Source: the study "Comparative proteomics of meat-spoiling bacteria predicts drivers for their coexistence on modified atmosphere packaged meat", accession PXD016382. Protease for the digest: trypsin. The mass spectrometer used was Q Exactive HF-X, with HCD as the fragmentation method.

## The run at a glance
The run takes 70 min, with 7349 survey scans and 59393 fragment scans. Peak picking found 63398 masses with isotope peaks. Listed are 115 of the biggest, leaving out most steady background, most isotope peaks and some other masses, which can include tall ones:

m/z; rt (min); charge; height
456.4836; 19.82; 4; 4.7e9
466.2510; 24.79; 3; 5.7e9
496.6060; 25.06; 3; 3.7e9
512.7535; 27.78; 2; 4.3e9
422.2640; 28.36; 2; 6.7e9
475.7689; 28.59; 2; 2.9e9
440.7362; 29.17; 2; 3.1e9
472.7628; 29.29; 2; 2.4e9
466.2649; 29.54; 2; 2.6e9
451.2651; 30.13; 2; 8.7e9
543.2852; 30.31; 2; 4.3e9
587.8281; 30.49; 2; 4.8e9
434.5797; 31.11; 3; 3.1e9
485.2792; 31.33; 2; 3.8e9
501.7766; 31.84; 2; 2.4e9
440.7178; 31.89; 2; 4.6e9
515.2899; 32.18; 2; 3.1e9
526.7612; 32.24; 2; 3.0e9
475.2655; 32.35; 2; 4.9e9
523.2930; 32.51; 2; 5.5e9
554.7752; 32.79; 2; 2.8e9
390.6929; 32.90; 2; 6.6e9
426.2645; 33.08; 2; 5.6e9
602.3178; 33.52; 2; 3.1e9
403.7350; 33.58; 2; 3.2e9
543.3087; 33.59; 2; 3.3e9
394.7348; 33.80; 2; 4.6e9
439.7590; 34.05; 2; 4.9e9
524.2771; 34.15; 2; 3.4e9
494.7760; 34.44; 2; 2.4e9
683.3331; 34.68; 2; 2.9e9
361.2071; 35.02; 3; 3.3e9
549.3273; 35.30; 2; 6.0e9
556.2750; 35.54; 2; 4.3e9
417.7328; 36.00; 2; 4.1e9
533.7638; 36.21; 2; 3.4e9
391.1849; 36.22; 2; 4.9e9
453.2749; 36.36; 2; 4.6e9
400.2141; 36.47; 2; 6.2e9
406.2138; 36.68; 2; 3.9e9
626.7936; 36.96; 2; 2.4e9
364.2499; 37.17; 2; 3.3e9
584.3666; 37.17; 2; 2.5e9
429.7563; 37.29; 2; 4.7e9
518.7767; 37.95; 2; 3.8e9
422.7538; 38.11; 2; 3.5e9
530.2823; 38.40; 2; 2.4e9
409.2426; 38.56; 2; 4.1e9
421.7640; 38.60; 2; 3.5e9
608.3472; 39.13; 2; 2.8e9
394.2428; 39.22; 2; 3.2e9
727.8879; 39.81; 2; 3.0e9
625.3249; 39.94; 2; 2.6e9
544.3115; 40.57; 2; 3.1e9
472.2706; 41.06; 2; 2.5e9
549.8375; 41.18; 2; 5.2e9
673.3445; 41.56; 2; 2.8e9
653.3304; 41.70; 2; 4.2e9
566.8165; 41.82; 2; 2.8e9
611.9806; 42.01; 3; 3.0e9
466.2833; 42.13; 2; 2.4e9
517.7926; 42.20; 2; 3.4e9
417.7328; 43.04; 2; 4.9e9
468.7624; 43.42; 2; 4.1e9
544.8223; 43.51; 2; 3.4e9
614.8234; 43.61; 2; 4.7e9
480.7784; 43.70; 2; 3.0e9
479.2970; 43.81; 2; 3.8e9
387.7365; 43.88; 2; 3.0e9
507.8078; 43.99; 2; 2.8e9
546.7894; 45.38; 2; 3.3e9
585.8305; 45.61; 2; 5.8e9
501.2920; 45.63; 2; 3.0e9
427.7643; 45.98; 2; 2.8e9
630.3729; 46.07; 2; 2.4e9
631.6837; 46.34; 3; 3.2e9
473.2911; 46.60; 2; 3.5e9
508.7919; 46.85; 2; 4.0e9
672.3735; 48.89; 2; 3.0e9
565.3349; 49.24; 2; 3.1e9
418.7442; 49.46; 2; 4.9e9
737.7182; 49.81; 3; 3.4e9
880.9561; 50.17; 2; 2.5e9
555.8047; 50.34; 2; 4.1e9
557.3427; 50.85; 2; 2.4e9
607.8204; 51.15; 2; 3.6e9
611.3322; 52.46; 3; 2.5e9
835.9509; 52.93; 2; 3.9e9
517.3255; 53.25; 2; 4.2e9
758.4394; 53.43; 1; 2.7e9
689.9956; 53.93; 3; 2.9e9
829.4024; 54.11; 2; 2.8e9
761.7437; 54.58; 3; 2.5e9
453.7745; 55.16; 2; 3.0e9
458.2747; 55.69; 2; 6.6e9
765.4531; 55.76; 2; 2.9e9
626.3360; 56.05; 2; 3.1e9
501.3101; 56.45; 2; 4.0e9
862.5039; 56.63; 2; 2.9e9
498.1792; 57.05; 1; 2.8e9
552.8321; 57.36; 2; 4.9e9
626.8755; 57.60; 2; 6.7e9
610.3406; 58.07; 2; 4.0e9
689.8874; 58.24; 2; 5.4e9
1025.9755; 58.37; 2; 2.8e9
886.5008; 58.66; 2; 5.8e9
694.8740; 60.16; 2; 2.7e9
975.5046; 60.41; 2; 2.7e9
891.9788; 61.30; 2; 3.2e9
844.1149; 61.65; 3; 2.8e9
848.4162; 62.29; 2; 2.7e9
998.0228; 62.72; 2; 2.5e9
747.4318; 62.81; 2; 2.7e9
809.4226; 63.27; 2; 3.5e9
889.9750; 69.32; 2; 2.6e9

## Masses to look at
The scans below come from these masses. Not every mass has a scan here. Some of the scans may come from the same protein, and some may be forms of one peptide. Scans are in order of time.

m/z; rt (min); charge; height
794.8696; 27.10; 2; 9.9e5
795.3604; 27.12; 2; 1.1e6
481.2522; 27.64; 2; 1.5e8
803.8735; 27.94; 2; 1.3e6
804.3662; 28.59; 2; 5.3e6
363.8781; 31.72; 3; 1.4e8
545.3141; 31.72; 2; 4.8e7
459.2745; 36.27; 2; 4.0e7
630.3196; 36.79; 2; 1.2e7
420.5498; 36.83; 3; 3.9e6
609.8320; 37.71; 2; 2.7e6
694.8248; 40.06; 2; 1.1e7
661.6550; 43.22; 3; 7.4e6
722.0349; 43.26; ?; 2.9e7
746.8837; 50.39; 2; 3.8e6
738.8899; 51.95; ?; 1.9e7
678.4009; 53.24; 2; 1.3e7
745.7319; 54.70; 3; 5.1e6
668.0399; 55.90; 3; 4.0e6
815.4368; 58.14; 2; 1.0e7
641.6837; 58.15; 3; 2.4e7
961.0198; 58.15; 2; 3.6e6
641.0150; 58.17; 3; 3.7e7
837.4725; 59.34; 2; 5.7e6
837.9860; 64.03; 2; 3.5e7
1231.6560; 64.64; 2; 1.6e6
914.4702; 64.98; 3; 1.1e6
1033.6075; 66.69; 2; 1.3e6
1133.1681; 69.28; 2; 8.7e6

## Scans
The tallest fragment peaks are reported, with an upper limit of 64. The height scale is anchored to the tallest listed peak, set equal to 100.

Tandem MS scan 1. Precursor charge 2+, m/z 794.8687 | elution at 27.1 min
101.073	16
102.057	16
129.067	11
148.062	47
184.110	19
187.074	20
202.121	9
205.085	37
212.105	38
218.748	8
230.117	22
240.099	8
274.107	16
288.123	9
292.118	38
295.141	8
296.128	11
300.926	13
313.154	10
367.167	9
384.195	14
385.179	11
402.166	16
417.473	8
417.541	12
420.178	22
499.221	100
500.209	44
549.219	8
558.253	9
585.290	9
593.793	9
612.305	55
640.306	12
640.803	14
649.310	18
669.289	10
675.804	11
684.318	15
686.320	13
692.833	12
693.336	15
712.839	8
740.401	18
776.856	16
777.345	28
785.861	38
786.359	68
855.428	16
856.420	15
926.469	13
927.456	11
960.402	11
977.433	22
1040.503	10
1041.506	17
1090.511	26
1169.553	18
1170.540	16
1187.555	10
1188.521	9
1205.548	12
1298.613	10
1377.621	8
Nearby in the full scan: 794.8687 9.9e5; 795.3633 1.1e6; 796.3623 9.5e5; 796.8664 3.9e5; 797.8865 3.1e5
Candidates:
1) QTT(-18.01)ADIKDANEQSGE (60%)
2) QT(-18.01)TADIKDANEQSGE (30%)
Source protein: Glycerol-3-phosphate ABC transporter, periplasmic glycerol-3-phosphate-binding protein (TC 3.A.1.1.3) (C122C_0020, A0ABM9V692)
Matched peaks for the leading candidate:
* 148.06 = y1+
* 205.09 = y2+
* 292.12 = y3+
* 420.18 = y4+
* 549.22 = y5+
* 977.43 = y9+
* 1090.51 = y10+
* 1205.55 = y11+
* 230.12 = b2+
* 313.15 = b3+
* 384.20 = b4+
* 499.22 = b5+
* 612.31 = b6+
* 740.40 = b7+
* 855.43 = b8+
* 926.47 = b9+
* 1040.50 = b10+
* 1169.55 = b11+
* 585.29 = b11++
* 649.31 = b12++
* 692.83 = b13++
* 187.07 = y2-H2O+
* 274.11 = y3-H2O+
* 402.17 = y4-H2O+
* 960.40 = y9-NH3+
* 1188.52 = y11-NH3+
* 212.11 = b2-H2O+
* 295.14 = b3-H2O+
* 296.13 = b3-NH3+
* 367.17 = b4-NH3+
* 640.31 = b12-H2O++
* 640.80 = b12-NH3++
* 684.32 = b13-NH3++
* 101.07 = a1+
* 202.12 = a2+
* 785.86 = prec-H2O++
* 786.36 = prec-NH3++
* 102.06 = immonium E
* 693.34 = b13++ isotope

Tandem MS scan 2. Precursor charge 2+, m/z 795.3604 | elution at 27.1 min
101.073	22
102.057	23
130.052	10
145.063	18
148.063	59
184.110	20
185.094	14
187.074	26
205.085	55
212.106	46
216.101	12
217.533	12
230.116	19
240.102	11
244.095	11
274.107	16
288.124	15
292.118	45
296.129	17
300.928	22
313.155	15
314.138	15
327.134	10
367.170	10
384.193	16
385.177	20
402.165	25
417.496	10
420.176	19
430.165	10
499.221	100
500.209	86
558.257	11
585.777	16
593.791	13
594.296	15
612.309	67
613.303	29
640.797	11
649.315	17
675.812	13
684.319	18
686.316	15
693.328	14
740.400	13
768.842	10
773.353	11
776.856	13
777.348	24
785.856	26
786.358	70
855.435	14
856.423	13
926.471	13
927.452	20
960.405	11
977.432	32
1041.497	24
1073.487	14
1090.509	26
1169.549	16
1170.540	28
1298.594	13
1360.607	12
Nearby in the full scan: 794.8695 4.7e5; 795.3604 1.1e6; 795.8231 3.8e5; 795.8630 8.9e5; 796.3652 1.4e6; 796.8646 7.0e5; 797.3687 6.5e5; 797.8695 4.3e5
Candidates:
1) (-17.03)-QTTADIKDANEQSGE (99%)
Source protein: Glycerol-3-phosphate ABC transporter, periplasmic glycerol-3-phosphate-binding protein (TC 3.A.1.1.3) (C122C_0020, A0ABM9V692)
Matched peaks:
* 148.06 = y1+
* 205.09 = y2+
* 292.12 = y3+
* 420.18 = y4+
* 977.43 = y9+
* 1090.51 = y10+
* 314.14 = b3+
* 385.18 = b4+
* 500.21 = b5+
* 856.42 = b8+
* 927.45 = b9+
* 1041.50 = b10+
* 1170.54 = b11+
* 585.78 = b11++
* 1298.59 = b12+
* 693.33 = b13++
* 130.05 = y1-H2O+
* 187.07 = y2-H2O+
* 274.11 = y3-H2O+
* 402.17 = y4-H2O+
* 960.41 = y9-NH3+
* 1073.49 = y10-NH3+
* 1360.61 = y13-NH3+
* 296.13 = b3-H2O+
* 367.17 = b4-H2O+
* 640.80 = b12-H2O++
* 684.32 = b13-H2O++
* 185.09 = a2+
* 786.36 = prec-H2O++
* 145.06 = int. SG
* 216.10 = int. QS
* 244.10 = int. NE
* 288.12 = int. TAD
* 430.17 = int. DANE
* 101.07 = immonium Q
* 102.06 = immonium E

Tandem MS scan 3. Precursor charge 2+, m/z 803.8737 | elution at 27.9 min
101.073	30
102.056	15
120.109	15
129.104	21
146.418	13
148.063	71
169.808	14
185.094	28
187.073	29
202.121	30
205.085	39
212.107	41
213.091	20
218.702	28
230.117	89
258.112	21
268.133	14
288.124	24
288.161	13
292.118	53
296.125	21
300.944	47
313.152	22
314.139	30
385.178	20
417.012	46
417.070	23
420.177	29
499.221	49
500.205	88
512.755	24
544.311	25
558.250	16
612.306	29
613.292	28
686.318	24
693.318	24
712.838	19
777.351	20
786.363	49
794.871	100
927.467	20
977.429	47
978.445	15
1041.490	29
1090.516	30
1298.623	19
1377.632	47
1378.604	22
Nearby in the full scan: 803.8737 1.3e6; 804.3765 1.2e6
Relative to scan 2, this peptide measures about 17.03 Da heavier. Recurring here: scan 2's y1+, y2+, y3+, y4+, y9+ and y10+.
Candidates:
1) QTTADIKDANEQSGE (99%)
Source protein: Glycerol-3-phosphate ABC transporter, periplasmic glycerol-3-phosphate-binding protein (TC 3.A.1.1.3) (C122C_0020, A0ABM9V692)
Matched peaks:
* 148.06 = y1+
* 205.09 = y2+
* 292.12 = y3+
* 420.18 = y4+
* 977.43 = y9+
* 1090.52 = y10+
* 1377.63 = y13+
* 230.12 = b2+
* 187.07 = y2-H2O+
* 212.11 = b2-H2O+
* 213.09 = b2-NH3+
* 313.15 = b3-H2O+
* 314.14 = b3-NH3+
* 385.18 = b4-NH3+
* 499.22 = b5-H2O+
* 500.21 = b5-NH3+
* 612.31 = b6-H2O+
* 613.29 = b6-NH3+
* 1041.49 = b10-NH3+
* 693.32 = b13-NH3++
* 101.07 = a1+
* 202.12 = a2+
* 794.87 = prec-H2O++
* 258.11 = int. EQ
* 288.12 = int. TAD
* 102.06 = immonium E

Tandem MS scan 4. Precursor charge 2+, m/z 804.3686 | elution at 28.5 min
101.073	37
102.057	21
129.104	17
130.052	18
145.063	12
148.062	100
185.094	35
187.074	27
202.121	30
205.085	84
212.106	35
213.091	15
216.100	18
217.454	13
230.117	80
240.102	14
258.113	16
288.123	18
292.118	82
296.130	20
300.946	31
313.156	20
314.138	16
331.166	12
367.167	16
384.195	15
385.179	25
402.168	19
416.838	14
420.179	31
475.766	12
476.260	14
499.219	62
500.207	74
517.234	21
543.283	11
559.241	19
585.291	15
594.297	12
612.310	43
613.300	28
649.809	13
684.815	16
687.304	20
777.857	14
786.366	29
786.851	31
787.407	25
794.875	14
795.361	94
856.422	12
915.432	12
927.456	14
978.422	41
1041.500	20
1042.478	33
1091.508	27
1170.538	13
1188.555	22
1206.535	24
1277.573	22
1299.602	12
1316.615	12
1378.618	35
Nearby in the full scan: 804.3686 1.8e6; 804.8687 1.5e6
Relative to scan 3, this peptide measures about 0.99 Da heavier. The peaks in common include scan 3's b2+, y1+, y2+, y3+ and y4+. Shifted by that mass: that scan's y9+ to 978.42, y10+ to 1091.51, y13+ to 1378.62.
Candidates:
1) QTTADIKDAN(+0.98)EQSGE (90%)
Source protein: Glycerol-3-phosphate ABC transporter, periplasmic glycerol-3-phosphate-binding protein (TC 3.A.1.1.3) (C122C_0020, A0ABM9V692)
Matched peaks:
* 148.06 = y1+
* 205.09 = y2+
* 292.12 = y3+
* 420.18 = y4+
* 978.42 = y9+
* 1091.51 = y10+
* 1206.54 = y11+
* 1277.57 = y12+
* 1378.62 = y13+
* 230.12 = b2+
* 331.17 = b3+
* 517.23 = b5+
* 1188.56 = b11+
* 1316.62 = b12+
* 130.05 = y1-H2O+
* 187.07 = y2-H2O+
* 402.17 = y4-H2O+
* 212.11 = b2-H2O+
* 213.09 = b2-NH3+
* 313.16 = b3-H2O+
* 314.14 = b3-NH3+
* 384.20 = b4-H2O+
* 385.18 = b4-NH3+
* 499.22 = b5-H2O+
* 500.21 = b5-NH3+
* 612.31 = b6-H2O+
* 856.42 = b8-NH3+
* 927.46 = b9-NH3+
* 1041.50 = b10-H2O+
* 1042.48 = b10-NH3+
* 1170.54 = b11-H2O+
* 649.81 = b12-H2O++
* 101.07 = a1+
* 202.12 = a2+
* 795.36 = prec-H2O++
* 145.06 = int. SG
* 216.10 = int. QS
* 240.10 = int. EQ-H2O
* 258.11 = int. EQ
* 288.12 = int. TAD
* 102.06 = immonium E

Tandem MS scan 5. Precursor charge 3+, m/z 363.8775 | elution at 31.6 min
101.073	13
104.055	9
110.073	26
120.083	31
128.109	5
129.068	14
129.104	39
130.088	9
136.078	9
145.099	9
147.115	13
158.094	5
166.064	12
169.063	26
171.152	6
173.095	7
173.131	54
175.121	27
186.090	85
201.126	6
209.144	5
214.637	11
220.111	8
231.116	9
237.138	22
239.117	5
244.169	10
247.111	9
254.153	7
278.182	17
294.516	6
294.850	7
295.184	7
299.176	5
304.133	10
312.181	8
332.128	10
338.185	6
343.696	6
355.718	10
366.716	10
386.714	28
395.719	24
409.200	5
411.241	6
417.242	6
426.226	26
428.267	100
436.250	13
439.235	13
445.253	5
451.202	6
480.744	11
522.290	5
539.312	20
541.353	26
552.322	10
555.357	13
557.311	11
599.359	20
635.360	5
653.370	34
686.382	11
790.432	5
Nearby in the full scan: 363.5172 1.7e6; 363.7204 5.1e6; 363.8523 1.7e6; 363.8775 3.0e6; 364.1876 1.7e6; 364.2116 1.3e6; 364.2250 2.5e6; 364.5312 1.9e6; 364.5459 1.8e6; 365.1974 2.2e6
Candidates:
1) TVVHTITYR (99%)
Source protein: Nitrate ABC transporter ATPase (C122C_0766, A0A9Q3SXX8)
Matched peaks:
* 175.12 = y1+
* 338.19 = y2+
* 439.24 = y3+
* 552.32 = y4+
* 653.37 = y5+
* 790.43 = y6+
* 395.72 = y6++
* 445.25 = y7++
* 201.13 = b2+
* 158.09 = y1-NH3+
* 635.36 = y5-H2O+
* 386.71 = y6-H2O++
* 436.25 = y7-H2O++
* 173.13 = a2+
* 110.07 = immonium H
* 136.08 = immonium Y

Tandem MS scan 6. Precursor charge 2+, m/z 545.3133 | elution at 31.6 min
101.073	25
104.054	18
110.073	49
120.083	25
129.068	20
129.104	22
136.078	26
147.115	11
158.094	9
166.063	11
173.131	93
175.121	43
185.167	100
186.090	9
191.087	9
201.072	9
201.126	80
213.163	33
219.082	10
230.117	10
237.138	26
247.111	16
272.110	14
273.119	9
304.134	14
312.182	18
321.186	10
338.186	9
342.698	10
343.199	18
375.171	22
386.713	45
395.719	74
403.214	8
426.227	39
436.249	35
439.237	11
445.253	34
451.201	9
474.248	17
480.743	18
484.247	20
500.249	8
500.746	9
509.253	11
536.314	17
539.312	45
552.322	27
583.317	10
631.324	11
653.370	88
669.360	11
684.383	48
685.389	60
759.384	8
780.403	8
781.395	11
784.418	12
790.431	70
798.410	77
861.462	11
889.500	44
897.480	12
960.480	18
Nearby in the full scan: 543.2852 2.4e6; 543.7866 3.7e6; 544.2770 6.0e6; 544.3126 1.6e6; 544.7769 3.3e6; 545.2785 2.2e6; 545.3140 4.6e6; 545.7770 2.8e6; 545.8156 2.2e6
The same neutral mass as scan 5, at another charge and at about the same time. Recurring here: that scan's y1+, y2+, y3+, y4+, y5+, y6+, y6++ and y7++.
Candidates:
1) TVVHTITYR (99%)
Source protein: Nitrate ABC transporter ATPase (C122C_0766, A0A9Q3SXX8)
Matched peaks:
* 175.12 = y1+
* 338.19 = y2+
* 439.24 = y3+
* 552.32 = y4+
* 653.37 = y5+
* 790.43 = y6+
* 395.72 = y6++
* 889.50 = y7+
* 445.25 = y7++
* 201.13 = b2+
* 158.09 = y1-NH3+
* 386.71 = y6-H2O++
* 436.25 = y7-H2O++
* 173.13 = a2+
* 237.14 = int. VH
* 110.07 = immonium H
* 136.08 = immonium Y

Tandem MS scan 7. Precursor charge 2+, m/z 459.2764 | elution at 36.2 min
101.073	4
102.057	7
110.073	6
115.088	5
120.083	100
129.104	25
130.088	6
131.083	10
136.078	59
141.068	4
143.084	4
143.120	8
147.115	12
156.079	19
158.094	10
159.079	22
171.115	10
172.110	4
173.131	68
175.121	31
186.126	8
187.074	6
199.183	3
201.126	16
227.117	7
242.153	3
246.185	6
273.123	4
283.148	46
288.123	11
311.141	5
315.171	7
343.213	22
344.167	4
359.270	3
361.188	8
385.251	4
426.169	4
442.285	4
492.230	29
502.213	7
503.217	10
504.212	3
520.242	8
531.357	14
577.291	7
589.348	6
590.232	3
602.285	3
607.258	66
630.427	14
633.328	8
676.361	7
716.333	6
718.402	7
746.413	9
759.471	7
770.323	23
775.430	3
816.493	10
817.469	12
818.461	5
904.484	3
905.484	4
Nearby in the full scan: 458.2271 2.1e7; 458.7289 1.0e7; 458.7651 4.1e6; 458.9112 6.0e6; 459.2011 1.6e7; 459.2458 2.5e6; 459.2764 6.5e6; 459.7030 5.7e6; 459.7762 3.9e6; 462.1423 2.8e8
Candidates:
1) TGEVATLVK (90%)
Source protein: Ribosomal RNA small subunit methyltransferase E (C122C_1222, A0A9Q3SWY0)
Matched peaks:
* 147.12 = y1+
* 246.19 = y2+
* 359.27 = y3+
* 531.36 = y5+
* 630.43 = y6+
* 759.47 = y7+
* 816.49 = y8+
* 159.08 = b2+
* 288.12 = b3+
* 129.10 = y1-H2O+
* 130.09 = y1-NH3+
* 141.07 = b2-H2O+
* 131.08 = a2+
* 102.06 = immonium E
Probable co-eluting peptide: NADEKVEFVPAR (3+), giving y1+ 175.12, y3+ 343.21, y4+ 442.29, y6+ 718.40, y7+ 817.47

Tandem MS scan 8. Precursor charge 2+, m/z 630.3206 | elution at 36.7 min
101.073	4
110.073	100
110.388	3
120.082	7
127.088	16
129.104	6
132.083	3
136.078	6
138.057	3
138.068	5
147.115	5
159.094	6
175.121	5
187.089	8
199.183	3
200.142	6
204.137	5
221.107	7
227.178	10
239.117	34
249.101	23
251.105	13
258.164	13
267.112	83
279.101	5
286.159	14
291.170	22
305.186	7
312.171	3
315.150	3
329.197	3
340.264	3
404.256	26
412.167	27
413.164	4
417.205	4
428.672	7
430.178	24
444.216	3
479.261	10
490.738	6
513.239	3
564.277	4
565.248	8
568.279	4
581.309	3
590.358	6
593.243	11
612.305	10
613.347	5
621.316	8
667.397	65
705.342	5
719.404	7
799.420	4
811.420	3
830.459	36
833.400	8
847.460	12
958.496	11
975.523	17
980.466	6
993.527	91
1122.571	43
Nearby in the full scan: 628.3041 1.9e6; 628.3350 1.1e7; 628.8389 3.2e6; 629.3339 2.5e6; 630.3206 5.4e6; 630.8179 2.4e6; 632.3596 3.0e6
Candidates:
1) HEYYPAGLGPR (99%)
Source protein: Ribosomal RNA small subunit methyltransferase E (C122C_1222, A0A9Q3SWY0)
Matched peaks:
* 175.12 = y1+
* 329.20 = y3+
* 667.40 = y7+
* 830.46 = y8+
* 993.53 = y9+
* 1122.57 = y10+
* 267.11 = b2+
* 430.18 = b3+
* 593.24 = b4+
* 312.17 = y3-NH3+
* 249.10 = b2-H2O+
* 412.17 = b3-H2O+
* 239.12 = a2+
* 565.25 = a4+
* 621.32 = prec-H2O++
* 110.07 = immonium H
* 136.08 = immonium Y
Probable co-eluting peptide: VWQQESVVSAK (2+), giving y1+ 147.12, b2+ 286.16, y3+ 305.19, y4+ 404.26, y6+ 590.36, y7+ 719.40, y8+ 847.46, y9+ 975.52

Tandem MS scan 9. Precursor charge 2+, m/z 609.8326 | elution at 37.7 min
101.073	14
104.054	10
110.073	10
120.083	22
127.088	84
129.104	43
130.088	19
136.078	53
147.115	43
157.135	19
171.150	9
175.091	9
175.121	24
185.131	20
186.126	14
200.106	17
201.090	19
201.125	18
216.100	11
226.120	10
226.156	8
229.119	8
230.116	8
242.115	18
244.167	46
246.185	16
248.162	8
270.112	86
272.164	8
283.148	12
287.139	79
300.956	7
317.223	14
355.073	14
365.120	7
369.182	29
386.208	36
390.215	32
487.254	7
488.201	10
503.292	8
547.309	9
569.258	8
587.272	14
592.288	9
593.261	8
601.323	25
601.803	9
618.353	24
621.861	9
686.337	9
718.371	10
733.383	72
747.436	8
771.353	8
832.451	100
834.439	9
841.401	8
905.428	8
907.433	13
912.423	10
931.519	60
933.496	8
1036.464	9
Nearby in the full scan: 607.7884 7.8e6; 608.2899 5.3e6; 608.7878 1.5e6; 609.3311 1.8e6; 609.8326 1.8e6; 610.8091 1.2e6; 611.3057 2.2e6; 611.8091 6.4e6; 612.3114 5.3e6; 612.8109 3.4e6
Candidates: not identified

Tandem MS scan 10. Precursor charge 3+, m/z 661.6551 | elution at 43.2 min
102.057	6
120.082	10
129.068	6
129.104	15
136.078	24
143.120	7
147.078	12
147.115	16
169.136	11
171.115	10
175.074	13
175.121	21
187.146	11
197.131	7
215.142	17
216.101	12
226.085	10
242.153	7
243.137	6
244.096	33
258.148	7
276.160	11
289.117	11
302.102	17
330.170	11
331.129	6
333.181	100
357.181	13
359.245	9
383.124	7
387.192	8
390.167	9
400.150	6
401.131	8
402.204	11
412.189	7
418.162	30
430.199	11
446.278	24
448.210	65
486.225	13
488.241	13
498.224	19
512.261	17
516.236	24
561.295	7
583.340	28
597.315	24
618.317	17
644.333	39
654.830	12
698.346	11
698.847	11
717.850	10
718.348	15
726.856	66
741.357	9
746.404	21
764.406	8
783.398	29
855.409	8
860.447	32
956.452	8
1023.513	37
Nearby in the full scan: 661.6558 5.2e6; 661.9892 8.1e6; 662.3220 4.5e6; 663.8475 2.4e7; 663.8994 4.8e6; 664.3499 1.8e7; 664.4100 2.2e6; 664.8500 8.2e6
Candidates:
1) SSNELGSDGLYNYHSALR (99%)
Source protein: asparaginase (KIJ12_07655, A0A9Q3SZ34)
Matched peaks:
* 175.12 = y1+
* 359.25 = y3+
* 446.28 = y4+
* 583.34 = y5+
* 746.40 = y6+
* 860.45 = y7+
* 1023.51 = y8+
* 512.26 = y8++
* 597.32 = y10++
* 654.83 = y11++
* 698.35 = y12++
* 726.86 = y13++
* 783.40 = y14++
* 175.07 = b2+
* 289.12 = b3+
* 418.16 = b4+
* 717.85 = y13-H2O++
* 718.35 = y13-NH3++
* 400.15 = b4-H2O+
* 401.13 = b4-NH3+
* 147.08 = a2+
* 390.17 = a4+
* 143.12 = int. LG-CO
* 171.12 = int. LG
* 215.14 = int. EL-CO
* 216.10 = int. NE-CO
* 226.09 = int. NE-H2O
* 243.14 = int. EL
* 244.10 = int. NE
* 258.15 = int. LGS
* 331.13 = int. SNE
* 357.18 = int. NEL
* 387.19 = int. ELGS
* 102.06 = immonium E
* 136.08 = immonium Y
* 698.85 = y12++ isotope

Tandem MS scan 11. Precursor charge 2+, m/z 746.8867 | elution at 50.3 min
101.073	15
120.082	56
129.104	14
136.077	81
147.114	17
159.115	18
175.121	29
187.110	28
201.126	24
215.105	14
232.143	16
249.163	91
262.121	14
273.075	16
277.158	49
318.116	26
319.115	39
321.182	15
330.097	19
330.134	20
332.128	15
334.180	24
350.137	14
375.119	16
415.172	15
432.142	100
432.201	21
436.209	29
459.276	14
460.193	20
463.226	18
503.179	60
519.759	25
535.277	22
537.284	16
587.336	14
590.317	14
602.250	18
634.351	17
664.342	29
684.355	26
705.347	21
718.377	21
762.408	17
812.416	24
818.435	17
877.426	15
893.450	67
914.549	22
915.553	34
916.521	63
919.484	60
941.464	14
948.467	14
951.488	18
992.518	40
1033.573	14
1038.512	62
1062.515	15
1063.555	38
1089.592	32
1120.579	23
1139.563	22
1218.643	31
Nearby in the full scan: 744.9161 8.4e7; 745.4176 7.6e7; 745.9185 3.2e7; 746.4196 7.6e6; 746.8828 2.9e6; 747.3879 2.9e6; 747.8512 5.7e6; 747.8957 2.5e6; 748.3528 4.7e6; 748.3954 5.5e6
Candidates:
1) VDNTFSEIQNLGR (90%)
Source protein: Helix-turn-helix transcriptional regulator (C122C_1295, A0A9Q3XSS7)
Matched peaks:
* 175.12 = y1+
* 232.14 = y2+
* 459.28 = y4+
* 587.34 = y5+
* 1063.56 = y9+
* 215.11 = b2+
* 187.11 = a2+
* 101.07 = immonium Q
* 120.08 = immonium F

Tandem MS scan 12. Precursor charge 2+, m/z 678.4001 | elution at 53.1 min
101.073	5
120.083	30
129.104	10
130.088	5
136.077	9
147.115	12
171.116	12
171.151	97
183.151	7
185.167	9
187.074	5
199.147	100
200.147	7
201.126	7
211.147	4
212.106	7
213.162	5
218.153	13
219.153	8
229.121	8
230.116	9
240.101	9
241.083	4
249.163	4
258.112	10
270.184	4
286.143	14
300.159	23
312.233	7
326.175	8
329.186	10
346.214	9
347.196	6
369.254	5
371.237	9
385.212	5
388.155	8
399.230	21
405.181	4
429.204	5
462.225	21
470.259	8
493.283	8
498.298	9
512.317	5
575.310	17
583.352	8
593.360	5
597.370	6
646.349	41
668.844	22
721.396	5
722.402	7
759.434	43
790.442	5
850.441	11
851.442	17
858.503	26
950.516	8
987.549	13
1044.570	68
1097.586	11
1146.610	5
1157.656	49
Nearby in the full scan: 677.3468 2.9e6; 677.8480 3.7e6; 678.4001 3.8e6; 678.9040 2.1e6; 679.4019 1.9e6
Candidates:
1) VVIGEVIAIDEAK (99%)
Source protein: Ribosomal RNA small subunit methyltransferase E (C122C_1222, A0A9Q3SWY0)
Matched peaks:
* 147.12 = y1+
* 218.15 = y2+
* 347.20 = y3+
* 462.23 = y4+
* 575.31 = y5+
* 646.35 = y6+
* 759.43 = y7+
* 858.50 = y8+
* 987.55 = y9+
* 1044.57 = y10+
* 1157.66 = y11+
* 199.15 = b2+
* 312.23 = b3+
* 369.25 = b4+
* 498.30 = b5+
* 597.37 = b6+
* 129.10 = y1-H2O+
* 130.09 = y1-NH3+
* 201.13 = y2-NH3+
* 329.19 = y3-H2O+
* 171.15 = a2+
* 171.12 = int. IG
* 185.17 = int. VI-CO
* 187.07 = int. GE
* 213.16 = int. VI
* 229.12 = int. EV
* 270.18 = int. VIG
* 286.14 = int. GEV
* 300.16 = int. IGE
* 399.23 = int. VIGE
* 429.20 = int. AIDE

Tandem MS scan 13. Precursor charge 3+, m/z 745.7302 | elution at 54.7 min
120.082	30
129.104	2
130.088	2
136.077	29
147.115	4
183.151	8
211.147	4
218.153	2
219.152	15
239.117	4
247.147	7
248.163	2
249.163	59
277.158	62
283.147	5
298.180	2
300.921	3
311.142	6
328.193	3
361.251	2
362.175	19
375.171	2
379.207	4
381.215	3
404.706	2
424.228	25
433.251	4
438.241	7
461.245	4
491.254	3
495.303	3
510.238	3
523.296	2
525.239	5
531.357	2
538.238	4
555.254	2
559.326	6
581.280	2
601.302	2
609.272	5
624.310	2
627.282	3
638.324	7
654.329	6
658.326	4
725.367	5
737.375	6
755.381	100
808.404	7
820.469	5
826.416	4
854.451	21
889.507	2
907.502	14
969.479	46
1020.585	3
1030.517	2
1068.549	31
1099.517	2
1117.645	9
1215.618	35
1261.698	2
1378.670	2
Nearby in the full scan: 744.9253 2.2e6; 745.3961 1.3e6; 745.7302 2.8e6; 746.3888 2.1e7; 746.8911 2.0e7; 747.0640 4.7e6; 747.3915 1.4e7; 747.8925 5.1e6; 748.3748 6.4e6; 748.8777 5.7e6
Candidates:
1) THTTNVATFGSPISGTMGLLTK at M+1 (99%)
Source protein: asparaginase (KIJ12_07655, A0A9Q3SZ34)
Matched peaks:
* 147.12 = y1+
* 248.16 = y2+
* 361.25 = y3+
* 531.36 = y5+
* 820.47 = y8+
* 907.50 = y9+
* 1020.59 = y10+
* 1117.65 = y11+
* 559.33 = y11++
* 1261.70 = y13+
* 239.12 = b2+
* 555.25 = b5+
* 654.33 = b6+
* 725.37 = b7+
* 826.42 = b8+
* 1030.52 = b10+
* 129.10 = y1-H2O+
* 130.09 = y1-NH3+
* 808.40 = b8-H2O+
* 404.71 = b8-H2O++
* 120.08 = immonium F

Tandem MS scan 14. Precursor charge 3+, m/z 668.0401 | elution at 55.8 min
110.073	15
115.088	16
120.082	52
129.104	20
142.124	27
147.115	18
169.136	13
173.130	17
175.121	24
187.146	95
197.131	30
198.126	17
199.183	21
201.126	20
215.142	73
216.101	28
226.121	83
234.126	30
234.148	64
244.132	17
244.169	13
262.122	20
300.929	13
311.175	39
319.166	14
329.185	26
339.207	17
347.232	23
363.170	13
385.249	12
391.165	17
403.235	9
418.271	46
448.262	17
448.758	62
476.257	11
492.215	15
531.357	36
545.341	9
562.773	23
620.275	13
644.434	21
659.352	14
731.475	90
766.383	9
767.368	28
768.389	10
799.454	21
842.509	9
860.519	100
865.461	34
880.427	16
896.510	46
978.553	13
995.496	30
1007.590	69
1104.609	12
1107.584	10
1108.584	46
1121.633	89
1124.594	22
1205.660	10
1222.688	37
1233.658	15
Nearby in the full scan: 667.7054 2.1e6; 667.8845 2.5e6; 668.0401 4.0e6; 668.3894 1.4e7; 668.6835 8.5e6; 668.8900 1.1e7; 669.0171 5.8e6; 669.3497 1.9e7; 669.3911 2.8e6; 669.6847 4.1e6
Candidates: no reliable match

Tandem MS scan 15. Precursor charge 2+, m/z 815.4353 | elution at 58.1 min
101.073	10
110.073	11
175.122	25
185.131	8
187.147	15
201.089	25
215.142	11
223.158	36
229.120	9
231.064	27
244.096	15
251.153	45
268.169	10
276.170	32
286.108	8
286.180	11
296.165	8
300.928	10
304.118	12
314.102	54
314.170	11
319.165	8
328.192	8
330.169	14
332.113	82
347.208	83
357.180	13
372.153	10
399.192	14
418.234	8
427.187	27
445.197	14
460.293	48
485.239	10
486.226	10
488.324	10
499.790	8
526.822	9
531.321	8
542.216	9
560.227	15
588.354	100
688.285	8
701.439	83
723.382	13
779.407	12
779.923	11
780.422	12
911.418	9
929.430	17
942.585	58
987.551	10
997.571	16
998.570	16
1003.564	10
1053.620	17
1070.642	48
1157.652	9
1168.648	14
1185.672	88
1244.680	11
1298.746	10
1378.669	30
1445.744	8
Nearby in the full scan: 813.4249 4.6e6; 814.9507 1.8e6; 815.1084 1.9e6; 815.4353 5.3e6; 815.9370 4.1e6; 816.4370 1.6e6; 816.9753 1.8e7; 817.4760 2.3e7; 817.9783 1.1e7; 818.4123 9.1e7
Candidates:
1) DDTLDQQLIQIATR (99%)
Source protein: Nitrate ABC transporter ATPase (C122C_0766, A0A9Q3SXX8)
Matched peaks:
* 175.12 = y1+
* 276.17 = y2+
* 347.21 = y3+
* 460.29 = y4+
* 588.35 = y5+
* 701.44 = y6+
* 942.59 = y8+
* 1070.64 = y9+
* 1185.67 = y10+
* 231.06 = b2+
* 332.11 = b3+
* 445.20 = b4+
* 560.23 = b5+
* 688.29 = b6+
* 929.43 = b8+
* 1053.62 = y9-NH3+
* 526.82 = y9-H2O++
* 1168.65 = y10-NH3+
* 314.10 = b3-H2O+
* 427.19 = b4-H2O+
* 542.22 = b5-H2O+
* 911.42 = b8-H2O+
* 304.12 = a3+
* 185.13 = int. IA
* 187.15 = int. TL-CO
* 215.14 = int. TL
* 229.12 = int. LD
* 244.10 = int. DQ
* 268.17 = int. IAT-H2O
* 286.18 = int. IAT
* 330.17 = int. DTL
* 357.18 = int. LDQ
* 372.15 = int. DQQ
* 485.24 = int. LDQQ
* 101.07 = immonium Q

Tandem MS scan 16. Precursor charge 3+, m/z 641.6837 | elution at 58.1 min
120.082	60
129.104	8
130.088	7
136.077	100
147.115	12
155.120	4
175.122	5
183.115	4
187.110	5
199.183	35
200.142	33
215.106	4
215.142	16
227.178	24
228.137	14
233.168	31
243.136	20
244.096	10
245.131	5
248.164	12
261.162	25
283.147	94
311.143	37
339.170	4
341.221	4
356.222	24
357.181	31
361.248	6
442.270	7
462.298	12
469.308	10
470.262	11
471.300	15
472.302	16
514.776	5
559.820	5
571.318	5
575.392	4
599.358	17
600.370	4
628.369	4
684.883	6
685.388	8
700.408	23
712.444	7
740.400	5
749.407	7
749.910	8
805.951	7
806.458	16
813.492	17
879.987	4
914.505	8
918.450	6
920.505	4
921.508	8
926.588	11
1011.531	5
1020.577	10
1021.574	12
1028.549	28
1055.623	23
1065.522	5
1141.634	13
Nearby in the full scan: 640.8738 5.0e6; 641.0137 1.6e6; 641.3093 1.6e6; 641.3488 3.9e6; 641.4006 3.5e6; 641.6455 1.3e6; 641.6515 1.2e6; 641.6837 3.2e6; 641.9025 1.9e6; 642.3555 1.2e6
Candidates:
1) YFLENLINSDHITLTK at M+2 (99%)
Source protein: Ribosomal RNA small subunit methyltransferase E (C122C_1222, A0A9Q3SWY0)
Matched peaks:
* 147.12 = y1+
* 248.16 = y2+
* 361.25 = y3+
* 462.30 = y4+
* 712.44 = y6+
* 914.51 = y8+
* 1028.55 = y9+
* 514.78 = y9++
* 1141.63 = y10+
* 571.32 = y10++
* 684.88 = y12++
* 749.41 = y13++
* 805.95 = y14++
* 311.14 = b2+
* 129.10 = y1-H2O+
* 130.09 = y1-NH3+
* 1011.53 = y9-NH3+
* 740.40 = y13-H2O++
* 283.15 = a2+
* 199.18 = int. LI-CO
* 200.14 = int. NL-CO
* 215.14 = int. IT
* 227.18 = int. LI
* 228.14 = int. NL
* 233.17 = int. FL-CO
* 243.14 = int. LE
* 244.10 = int. EN
* 261.16 = int. FL
* 339.17 = int. LEN-H2O
* 341.22 = int. NLI
* 357.18 = int. LEN
* 120.08 = immonium F
* 136.08 = immonium Y
* 685.39 = y12++ isotope
* 749.91 = y13++ isotope
* 806.46 = y14++ isotope

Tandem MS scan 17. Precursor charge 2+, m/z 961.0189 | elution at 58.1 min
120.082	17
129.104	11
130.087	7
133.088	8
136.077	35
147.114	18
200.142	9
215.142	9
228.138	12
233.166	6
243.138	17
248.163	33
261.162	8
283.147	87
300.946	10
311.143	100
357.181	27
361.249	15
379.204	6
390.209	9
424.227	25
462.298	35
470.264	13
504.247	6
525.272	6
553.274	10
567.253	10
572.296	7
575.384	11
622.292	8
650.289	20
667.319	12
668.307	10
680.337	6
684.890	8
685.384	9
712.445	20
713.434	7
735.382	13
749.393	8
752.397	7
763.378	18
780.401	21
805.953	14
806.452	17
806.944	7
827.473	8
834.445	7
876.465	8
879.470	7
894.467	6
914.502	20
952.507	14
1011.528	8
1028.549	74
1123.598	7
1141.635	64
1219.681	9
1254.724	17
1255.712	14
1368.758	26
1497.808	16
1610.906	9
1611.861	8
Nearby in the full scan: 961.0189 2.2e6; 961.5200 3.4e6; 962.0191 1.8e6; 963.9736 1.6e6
Candidates:
1) YFLENLINSDHITLTK (99%)
Source protein: Ribosomal RNA small subunit methyltransferase E (C122C_1222, A0A9Q3SWY0)
Matched peaks:
* 147.11 = y1+
* 248.16 = y2+
* 361.25 = y3+
* 462.30 = y4+
* 575.38 = y5+
* 712.45 = y6+
* 827.47 = y7+
* 914.50 = y8+
* 1028.55 = y9+
* 1141.64 = y10+
* 1254.72 = y11+
* 1368.76 = y12+
* 684.89 = y12++
* 1497.81 = y13+
* 1610.91 = y14+
* 805.95 = y14++
* 311.14 = b2+
* 424.23 = b3+
* 553.27 = b4+
* 667.32 = b5+
* 780.40 = b6+
* 129.10 = y1-H2O+
* 130.09 = y1-NH3+
* 1011.53 = y9-NH3+
* 650.29 = b5-NH3+
* 763.38 = b6-NH3+
* 876.47 = b7-NH3+
* 283.15 = a2+
* 952.51 = prec-NH3++
* 200.14 = int. NL-CO
* 215.14 = int. IT
* 228.14 = int. NL
* 233.17 = int. FL-CO
* 243.14 = int. LE
* 261.16 = int. FL
* 357.18 = int. LEN
* 390.21 = int. FLE
* 470.26 = int. LENL
* 120.08 = immonium F
* 136.08 = immonium Y
* 806.45 = y14++ isotope

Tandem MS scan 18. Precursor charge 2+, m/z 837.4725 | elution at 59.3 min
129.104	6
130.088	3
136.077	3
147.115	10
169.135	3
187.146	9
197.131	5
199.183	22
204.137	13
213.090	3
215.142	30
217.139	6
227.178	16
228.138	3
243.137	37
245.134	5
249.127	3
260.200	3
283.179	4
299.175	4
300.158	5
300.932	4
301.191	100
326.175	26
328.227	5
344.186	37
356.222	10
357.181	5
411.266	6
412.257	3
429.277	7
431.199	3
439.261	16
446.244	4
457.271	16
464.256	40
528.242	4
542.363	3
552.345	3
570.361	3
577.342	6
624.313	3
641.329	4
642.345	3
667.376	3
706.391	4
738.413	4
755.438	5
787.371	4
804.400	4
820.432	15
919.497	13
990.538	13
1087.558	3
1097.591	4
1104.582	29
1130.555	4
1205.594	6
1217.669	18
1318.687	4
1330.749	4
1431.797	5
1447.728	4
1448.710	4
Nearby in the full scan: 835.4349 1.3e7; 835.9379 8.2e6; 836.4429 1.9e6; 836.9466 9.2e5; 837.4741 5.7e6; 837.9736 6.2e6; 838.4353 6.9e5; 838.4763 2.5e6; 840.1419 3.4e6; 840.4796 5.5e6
Candidates:
1) IETLLNAVNEIYPGK (99%)
Source protein: Nitrate ABC transporter ATPase (C122C_0766, A0A9Q3SXX8)
Matched peaks:
* 147.12 = y1+
* 204.14 = y2+
* 301.19 = y3+
* 464.26 = y4+
* 577.34 = y5+
* 706.39 = y6+
* 820.43 = y7+
* 919.50 = y8+
* 990.54 = y9+
* 1104.58 = y10+
* 1217.67 = y11+
* 1330.75 = y12+
* 1431.80 = y13+
* 243.14 = b2+
* 344.19 = b3+
* 457.27 = b4+
* 570.36 = b5+
* 755.44 = b7+
* 1097.59 = b10+
* 129.10 = y1-H2O+
* 130.09 = y1-NH3+
* 283.18 = y3-H2O+
* 446.24 = y4-H2O+
* 1087.56 = y10-NH3+
* 326.18 = b3-H2O+
* 439.26 = b4-H2O+
* 552.35 = b5-H2O+
* 667.38 = b6-NH3+
* 738.41 = b7-NH3+
* 215.14 = a2+
* 429.28 = a4+
* 542.36 = a5+
* 199.18 = int. LL-CO
* 227.18 = int. LL
* 228.14 = int. LN
* 299.18 = int. LNA
* 328.23 = int. TLL
* 357.18 = int. NEI
* 412.26 = int. LLNA
* 136.08 = immonium Y

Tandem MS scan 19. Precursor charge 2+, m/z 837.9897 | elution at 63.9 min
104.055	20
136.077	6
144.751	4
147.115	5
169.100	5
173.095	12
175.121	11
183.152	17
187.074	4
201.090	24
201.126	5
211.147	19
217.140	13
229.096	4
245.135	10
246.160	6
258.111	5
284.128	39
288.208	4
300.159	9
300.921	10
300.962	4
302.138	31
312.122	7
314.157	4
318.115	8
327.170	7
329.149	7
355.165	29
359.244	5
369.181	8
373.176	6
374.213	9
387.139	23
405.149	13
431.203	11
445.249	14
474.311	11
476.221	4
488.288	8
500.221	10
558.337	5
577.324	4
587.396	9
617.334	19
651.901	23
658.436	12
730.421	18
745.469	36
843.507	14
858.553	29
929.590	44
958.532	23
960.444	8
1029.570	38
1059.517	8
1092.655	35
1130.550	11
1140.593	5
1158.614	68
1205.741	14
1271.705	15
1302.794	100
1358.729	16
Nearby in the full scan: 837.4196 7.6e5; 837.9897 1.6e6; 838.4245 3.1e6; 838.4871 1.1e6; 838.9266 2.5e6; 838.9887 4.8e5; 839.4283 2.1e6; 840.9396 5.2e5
Candidates:
1) AETAPLYALSAISVLR (99%)
Source protein: Ribosomal RNA small subunit methyltransferase E (C122C_1222, A0A9Q3SWY0)
Matched peaks:
* 175.12 = y1+
* 288.21 = y2+
* 474.31 = y4+
* 587.40 = y5+
* 658.44 = y6+
* 745.47 = y7+
* 858.55 = y8+
* 929.59 = y9+
* 1092.66 = y10+
* 1205.74 = y11+
* 1302.79 = y12+
* 651.90 = y12++
* 201.09 = b2+
* 302.14 = b3+
* 373.18 = b4+
* 284.13 = b3-H2O+
* 355.17 = b4-H2O+
* 173.10 = a2+
* 169.10 = int. AP
* 183.15 = int. PL-CO
* 201.13 = int. LS
* 211.15 = int. PL
* 374.21 = int. PLY
* 445.25 = int. APLY
* 558.34 = int. PLYAL
* 136.08 = immonium Y
Probable co-eluting peptide: MLADIAVTDFDTFSK (2+), giving y1+ 147.12, b2+ 245.14, b4+ 431.20, y8+ 960.44, y9+ 1059.52, y10+ 1130.55

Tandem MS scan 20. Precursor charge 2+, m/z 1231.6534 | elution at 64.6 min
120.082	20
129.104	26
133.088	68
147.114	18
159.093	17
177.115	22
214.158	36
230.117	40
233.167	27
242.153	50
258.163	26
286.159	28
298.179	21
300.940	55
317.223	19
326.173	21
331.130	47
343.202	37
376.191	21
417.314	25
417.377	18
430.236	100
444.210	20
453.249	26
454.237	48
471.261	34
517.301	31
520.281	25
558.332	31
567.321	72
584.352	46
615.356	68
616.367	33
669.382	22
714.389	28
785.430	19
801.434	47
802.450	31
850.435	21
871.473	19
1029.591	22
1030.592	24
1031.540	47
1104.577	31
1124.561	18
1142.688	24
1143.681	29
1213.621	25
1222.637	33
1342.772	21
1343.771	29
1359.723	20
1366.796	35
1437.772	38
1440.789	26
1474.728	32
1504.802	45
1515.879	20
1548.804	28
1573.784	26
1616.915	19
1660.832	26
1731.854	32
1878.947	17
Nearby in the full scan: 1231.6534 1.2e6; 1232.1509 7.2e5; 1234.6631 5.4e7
Candidates:
1) QITQLFASVDNTLTEWGKPTVN (99%)
Source protein: Nitrate ABC transporter ATPase (C122C_0766, A0A9Q3SXX8)
Matched peaks:
* 430.24 = y4+
* 558.33 = y5+
* 615.36 = y6+
* 801.43 = y7+
* 1031.54 = y9+
* 1359.72 = y12+
* 1474.73 = y13+
* 1573.78 = y14+
* 1660.83 = y15+
* 1731.85 = y16+
* 1878.95 = y17+
* 242.15 = b2+
* 343.20 = b3+
* 471.26 = b4+
* 584.35 = b5+
* 802.45 = b7+
* 326.17 = b3-NH3+
* 453.25 = b4-H2O+
* 454.24 = b4-NH3+
* 567.32 = b5-NH3+
* 714.39 = b6-NH3+
* 785.43 = b7-NH3+
* 871.47 = b8-H2O+
* 214.16 = a2+
* 1222.64 = prec-H2O++
* 230.12 = int. TQ
* 298.18 = int. PTV
* 331.13 = int. DNT
* 444.21 = int. DNTL
* 120.08 = immonium F
* 159.09 = immonium W

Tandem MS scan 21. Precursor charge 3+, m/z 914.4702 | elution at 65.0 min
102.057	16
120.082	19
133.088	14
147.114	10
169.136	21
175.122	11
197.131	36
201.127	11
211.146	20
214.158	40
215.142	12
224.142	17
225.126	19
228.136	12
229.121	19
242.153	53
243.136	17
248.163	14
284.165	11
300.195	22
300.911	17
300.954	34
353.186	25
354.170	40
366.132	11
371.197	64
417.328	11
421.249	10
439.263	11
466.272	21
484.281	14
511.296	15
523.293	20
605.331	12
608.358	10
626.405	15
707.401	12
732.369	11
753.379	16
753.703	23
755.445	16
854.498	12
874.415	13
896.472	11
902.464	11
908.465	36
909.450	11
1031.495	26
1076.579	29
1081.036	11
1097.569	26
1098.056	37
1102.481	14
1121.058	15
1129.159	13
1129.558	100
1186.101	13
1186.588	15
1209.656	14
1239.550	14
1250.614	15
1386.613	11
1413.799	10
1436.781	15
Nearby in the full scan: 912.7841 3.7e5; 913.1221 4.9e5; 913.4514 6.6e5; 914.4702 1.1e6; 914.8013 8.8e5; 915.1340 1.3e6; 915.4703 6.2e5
Candidates:
1) QLELPVSQVFTIFHSEM(+15.99)TDFQTK (99%)
Source protein: Nitrate ABC transporter ATPase (C122C_0766, A0A9Q3SXX8)
Matched peaks:
* 147.11 = y1+
* 248.16 = y2+
* 523.29 = y4+
* 1102.48 = y9+
* 1239.55 = y10+
* 1386.61 = y11+
* 874.42 = y14++
* 1031.50 = y17++
* 1081.04 = y18++
* 1129.56 = y19++
* 1186.10 = y20++
* 1250.61 = y21++
* 242.15 = b2+
* 371.20 = b3+
* 484.28 = b4+
* 224.14 = b2-H2O+
* 225.13 = b2-NH3+
* 353.19 = b3-H2O+
* 354.17 = b3-NH3+
* 466.27 = b4-H2O+
* 214.16 = a2+
* 908.47 = prec-H2O+++
* 169.14 = int. PV-CO
* 197.13 = int. PV
* 211.15 = int. LP
* 215.14 = int. TI
* 228.14 = int. QV
* 243.14 = int. LE
* 284.17 = int. PVS
* 439.26 = int. ELPV
* 511.30 = int. PVSQV
* 102.06 = immonium E
* 120.08 = immonium F

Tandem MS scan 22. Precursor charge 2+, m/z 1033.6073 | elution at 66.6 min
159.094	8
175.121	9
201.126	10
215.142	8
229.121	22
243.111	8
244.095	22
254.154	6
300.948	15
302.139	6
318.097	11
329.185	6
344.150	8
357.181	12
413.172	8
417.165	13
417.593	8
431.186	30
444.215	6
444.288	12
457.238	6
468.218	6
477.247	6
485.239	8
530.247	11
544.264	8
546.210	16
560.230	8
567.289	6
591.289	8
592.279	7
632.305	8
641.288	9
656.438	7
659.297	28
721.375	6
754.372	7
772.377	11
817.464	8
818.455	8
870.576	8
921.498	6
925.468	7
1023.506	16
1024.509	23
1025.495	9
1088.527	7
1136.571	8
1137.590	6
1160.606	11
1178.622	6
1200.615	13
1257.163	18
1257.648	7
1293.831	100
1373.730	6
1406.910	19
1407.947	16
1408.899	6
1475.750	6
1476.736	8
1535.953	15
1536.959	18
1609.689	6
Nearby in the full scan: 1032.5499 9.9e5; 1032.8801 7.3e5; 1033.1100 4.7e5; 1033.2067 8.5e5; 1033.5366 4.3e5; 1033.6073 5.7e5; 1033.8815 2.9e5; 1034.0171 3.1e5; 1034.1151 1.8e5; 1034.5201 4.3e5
Candidates:
1) LDSDVELPLNVTIIVSPLK at M+1 (90%)
Source protein: Ribosomal RNA small subunit methyltransferase E (C122C_1222, A0A9Q3SWY0)
Matched peaks:
* 444.29 = y4+
* 656.44 = y6+
* 870.58 = y8+
* 1293.83 = y12+
* 1406.91 = y13+
* 1535.95 = y14+
* 229.12 = b2+
* 431.19 = b4+
* 530.25 = b5+
* 659.30 = b6+
* 772.38 = b7+
* 413.17 = b4-H2O+
* 641.29 = b6-H2O+
* 754.37 = b7-H2O+
* 1178.62 = b11-NH3+
* 201.13 = a2+
* 302.14 = int. SDV
* 318.10 = int. DSD
* 344.15 = int. DVE
* 417.17 = int. DSDV
* 457.24 = int. DVEL
* 1536.96 = y14+ isotope

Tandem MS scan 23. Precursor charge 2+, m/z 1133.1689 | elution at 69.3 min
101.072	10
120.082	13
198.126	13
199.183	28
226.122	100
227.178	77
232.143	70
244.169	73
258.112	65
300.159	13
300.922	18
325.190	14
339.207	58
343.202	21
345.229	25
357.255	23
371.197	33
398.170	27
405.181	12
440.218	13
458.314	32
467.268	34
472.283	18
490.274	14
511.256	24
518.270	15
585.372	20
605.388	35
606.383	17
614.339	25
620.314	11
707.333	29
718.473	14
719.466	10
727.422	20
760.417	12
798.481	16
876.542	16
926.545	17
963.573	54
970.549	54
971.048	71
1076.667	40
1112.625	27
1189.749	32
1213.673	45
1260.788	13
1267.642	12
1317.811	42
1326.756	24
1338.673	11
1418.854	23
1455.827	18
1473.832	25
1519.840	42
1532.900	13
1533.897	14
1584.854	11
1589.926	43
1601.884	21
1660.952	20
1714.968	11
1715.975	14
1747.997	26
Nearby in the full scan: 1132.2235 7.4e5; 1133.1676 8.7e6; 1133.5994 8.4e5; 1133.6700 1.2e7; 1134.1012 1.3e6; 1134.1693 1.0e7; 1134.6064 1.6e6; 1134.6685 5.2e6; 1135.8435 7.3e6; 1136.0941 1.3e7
Candidates:
1) LLVPQIQFLTWQNVLDLPK (99%)
Source protein: Ribosomal RNA small subunit methyltransferase E (C122C_1222, A0A9Q3SWY0)
Matched peaks:
* 244.17 = y2+
* 357.26 = y3+
* 472.28 = y4+
* 585.37 = y5+
* 798.48 = y7+
* 926.55 = y8+
* 1112.63 = y9+
* 1213.67 = y10+
* 1326.76 = y11+
* 1473.83 = y12+
* 1601.88 = y13+
* 1714.97 = y14+
* 970.55 = y16++
* 227.18 = b2+
* 1455.83 = y12-H2O+
* 1584.85 = y13-NH3+
* 199.18 = a2+
* 325.19 = int. VPQ
* 339.21 = int. PQI
* 467.27 = int. PQIQ
* 490.27 = int. QFLT
* 614.34 = int. PQIQF
* 727.42 = int. PQIQFL
* 101.07 = immonium Q
* 120.08 = immonium F
* 971.05 = y16++ isotope
* 1715.98 = y14+ isotope

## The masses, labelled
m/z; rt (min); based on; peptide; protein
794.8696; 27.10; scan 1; QTT(-18.01)ADIKDANEQSGE (site uncertain); Glycerol-3-phosphate ABC transporter, periplasmic glycerol-3-phosphate-binding protein (TC 3.A.1.1.3) (A0ABM9V692)
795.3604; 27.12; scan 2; (-17.03)-QTTADIKDANEQSGE; Glycerol-3-phosphate ABC transporter, periplasmic glycerol-3-phosphate-binding protein (TC 3.A.1.1.3) (A0ABM9V692)
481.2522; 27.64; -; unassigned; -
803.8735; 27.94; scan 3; QTTADIKDANEQSGE; Glycerol-3-phosphate ABC transporter, periplasmic glycerol-3-phosphate-binding protein (TC 3.A.1.1.3) (A0ABM9V692)
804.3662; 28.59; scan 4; QTTADIKDAN(+0.98)EQSGE; Glycerol-3-phosphate ABC transporter, periplasmic glycerol-3-phosphate-binding protein (TC 3.A.1.1.3) (A0ABM9V692)
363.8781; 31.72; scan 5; TVVHTITYR; Nitrate ABC transporter ATPase (A0A9Q3SXX8)
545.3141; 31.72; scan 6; TVVHTITYR; Nitrate ABC transporter ATPase (A0A9Q3SXX8)
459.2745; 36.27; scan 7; TGEVATLVK; Ribosomal RNA small subunit methyltransferase E (A0A9Q3SWY0)
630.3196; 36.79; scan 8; HEYYPAGLGPR; Ribosomal RNA small subunit methyltransferase E (A0A9Q3SWY0)
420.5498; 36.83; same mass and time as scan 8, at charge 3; HEYYPAGLGPR; Ribosomal RNA small subunit methyltransferase E (A0A9Q3SWY0)
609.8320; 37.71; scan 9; unassigned; -
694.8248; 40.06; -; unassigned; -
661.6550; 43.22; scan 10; SSNELGSDGLYNYHSALR; asparaginase (A0A9Q3SZ34)
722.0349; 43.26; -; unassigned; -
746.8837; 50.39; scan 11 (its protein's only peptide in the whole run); VDNTFSEIQNLGR; Helix-turn-helix transcriptional regulator (A0A9Q3XSS7) (rests on one peptide)
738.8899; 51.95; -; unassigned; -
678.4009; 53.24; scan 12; VVIGEVIAIDEAK; Ribosomal RNA small subunit methyltransferase E (A0A9Q3SWY0)
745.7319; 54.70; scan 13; THTTNVATFGSPISGTMGLLTK at M+1; asparaginase (A0A9Q3SZ34)
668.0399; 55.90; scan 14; unassigned; -
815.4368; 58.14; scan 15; DDTLDQQLIQIATR; Nitrate ABC transporter ATPase (A0A9Q3SXX8)
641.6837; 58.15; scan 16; YFLENLINSDHITLTK at M+2; Ribosomal RNA small subunit methyltransferase E (A0A9Q3SWY0)
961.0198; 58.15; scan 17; YFLENLINSDHITLTK; Ribosomal RNA small subunit methyltransferase E (A0A9Q3SWY0)
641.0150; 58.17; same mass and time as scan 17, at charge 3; YFLENLINSDHITLTK; Ribosomal RNA small subunit methyltransferase E (A0A9Q3SWY0)
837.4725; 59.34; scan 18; IETLLNAVNEIYPGK; Nitrate ABC transporter ATPase (A0A9Q3SXX8)
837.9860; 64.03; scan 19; AETAPLYALSAISVLR; Ribosomal RNA small subunit methyltransferase E (A0A9Q3SWY0)
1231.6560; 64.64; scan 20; QITQLFASVDNTLTEWGKPTVN; Nitrate ABC transporter ATPase (A0A9Q3SXX8)
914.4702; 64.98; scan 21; QLELPVSQVFTIFHSEM(+15.99)TDFQTK; Nitrate ABC transporter ATPase (A0A9Q3SXX8)
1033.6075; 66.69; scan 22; LDSDVELPLNVTIIVSPLK at M+1; Ribosomal RNA small subunit methyltransferase E (A0A9Q3SWY0)
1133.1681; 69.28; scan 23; LLVPQIQFLTWQNVLDLPK; Ribosomal RNA small subunit methyltransferase E (A0A9Q3SWY0)

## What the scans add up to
- Scans 5, 6, 15, 18, 20 and 21: 5 peptides of Nitrate ABC transporter ATPase (C122C_0766, A0A9Q3SXX8). These scans cover residues 5-19, 86-99, 103-111, 202-223 and 238-260 of its 313 residues.
- Scans 7, 8, 12, 16, 17, 19, 22 and 23: 7 peptides of Ribosomal RNA small subunit methyltransferase E (C122C_1222, A0A9Q3SWY0). These scans cover residues 4-19, 48-60, 69-87, 143-161, 174-182, 214-224 and 228-243 of its 247 residues.
- Scans 10 and 13: 2 peptides of asparaginase (KIJ12_07655, A0A9Q3SZ34). These scans cover residues 112-129 and 158-179 of its 320 residues.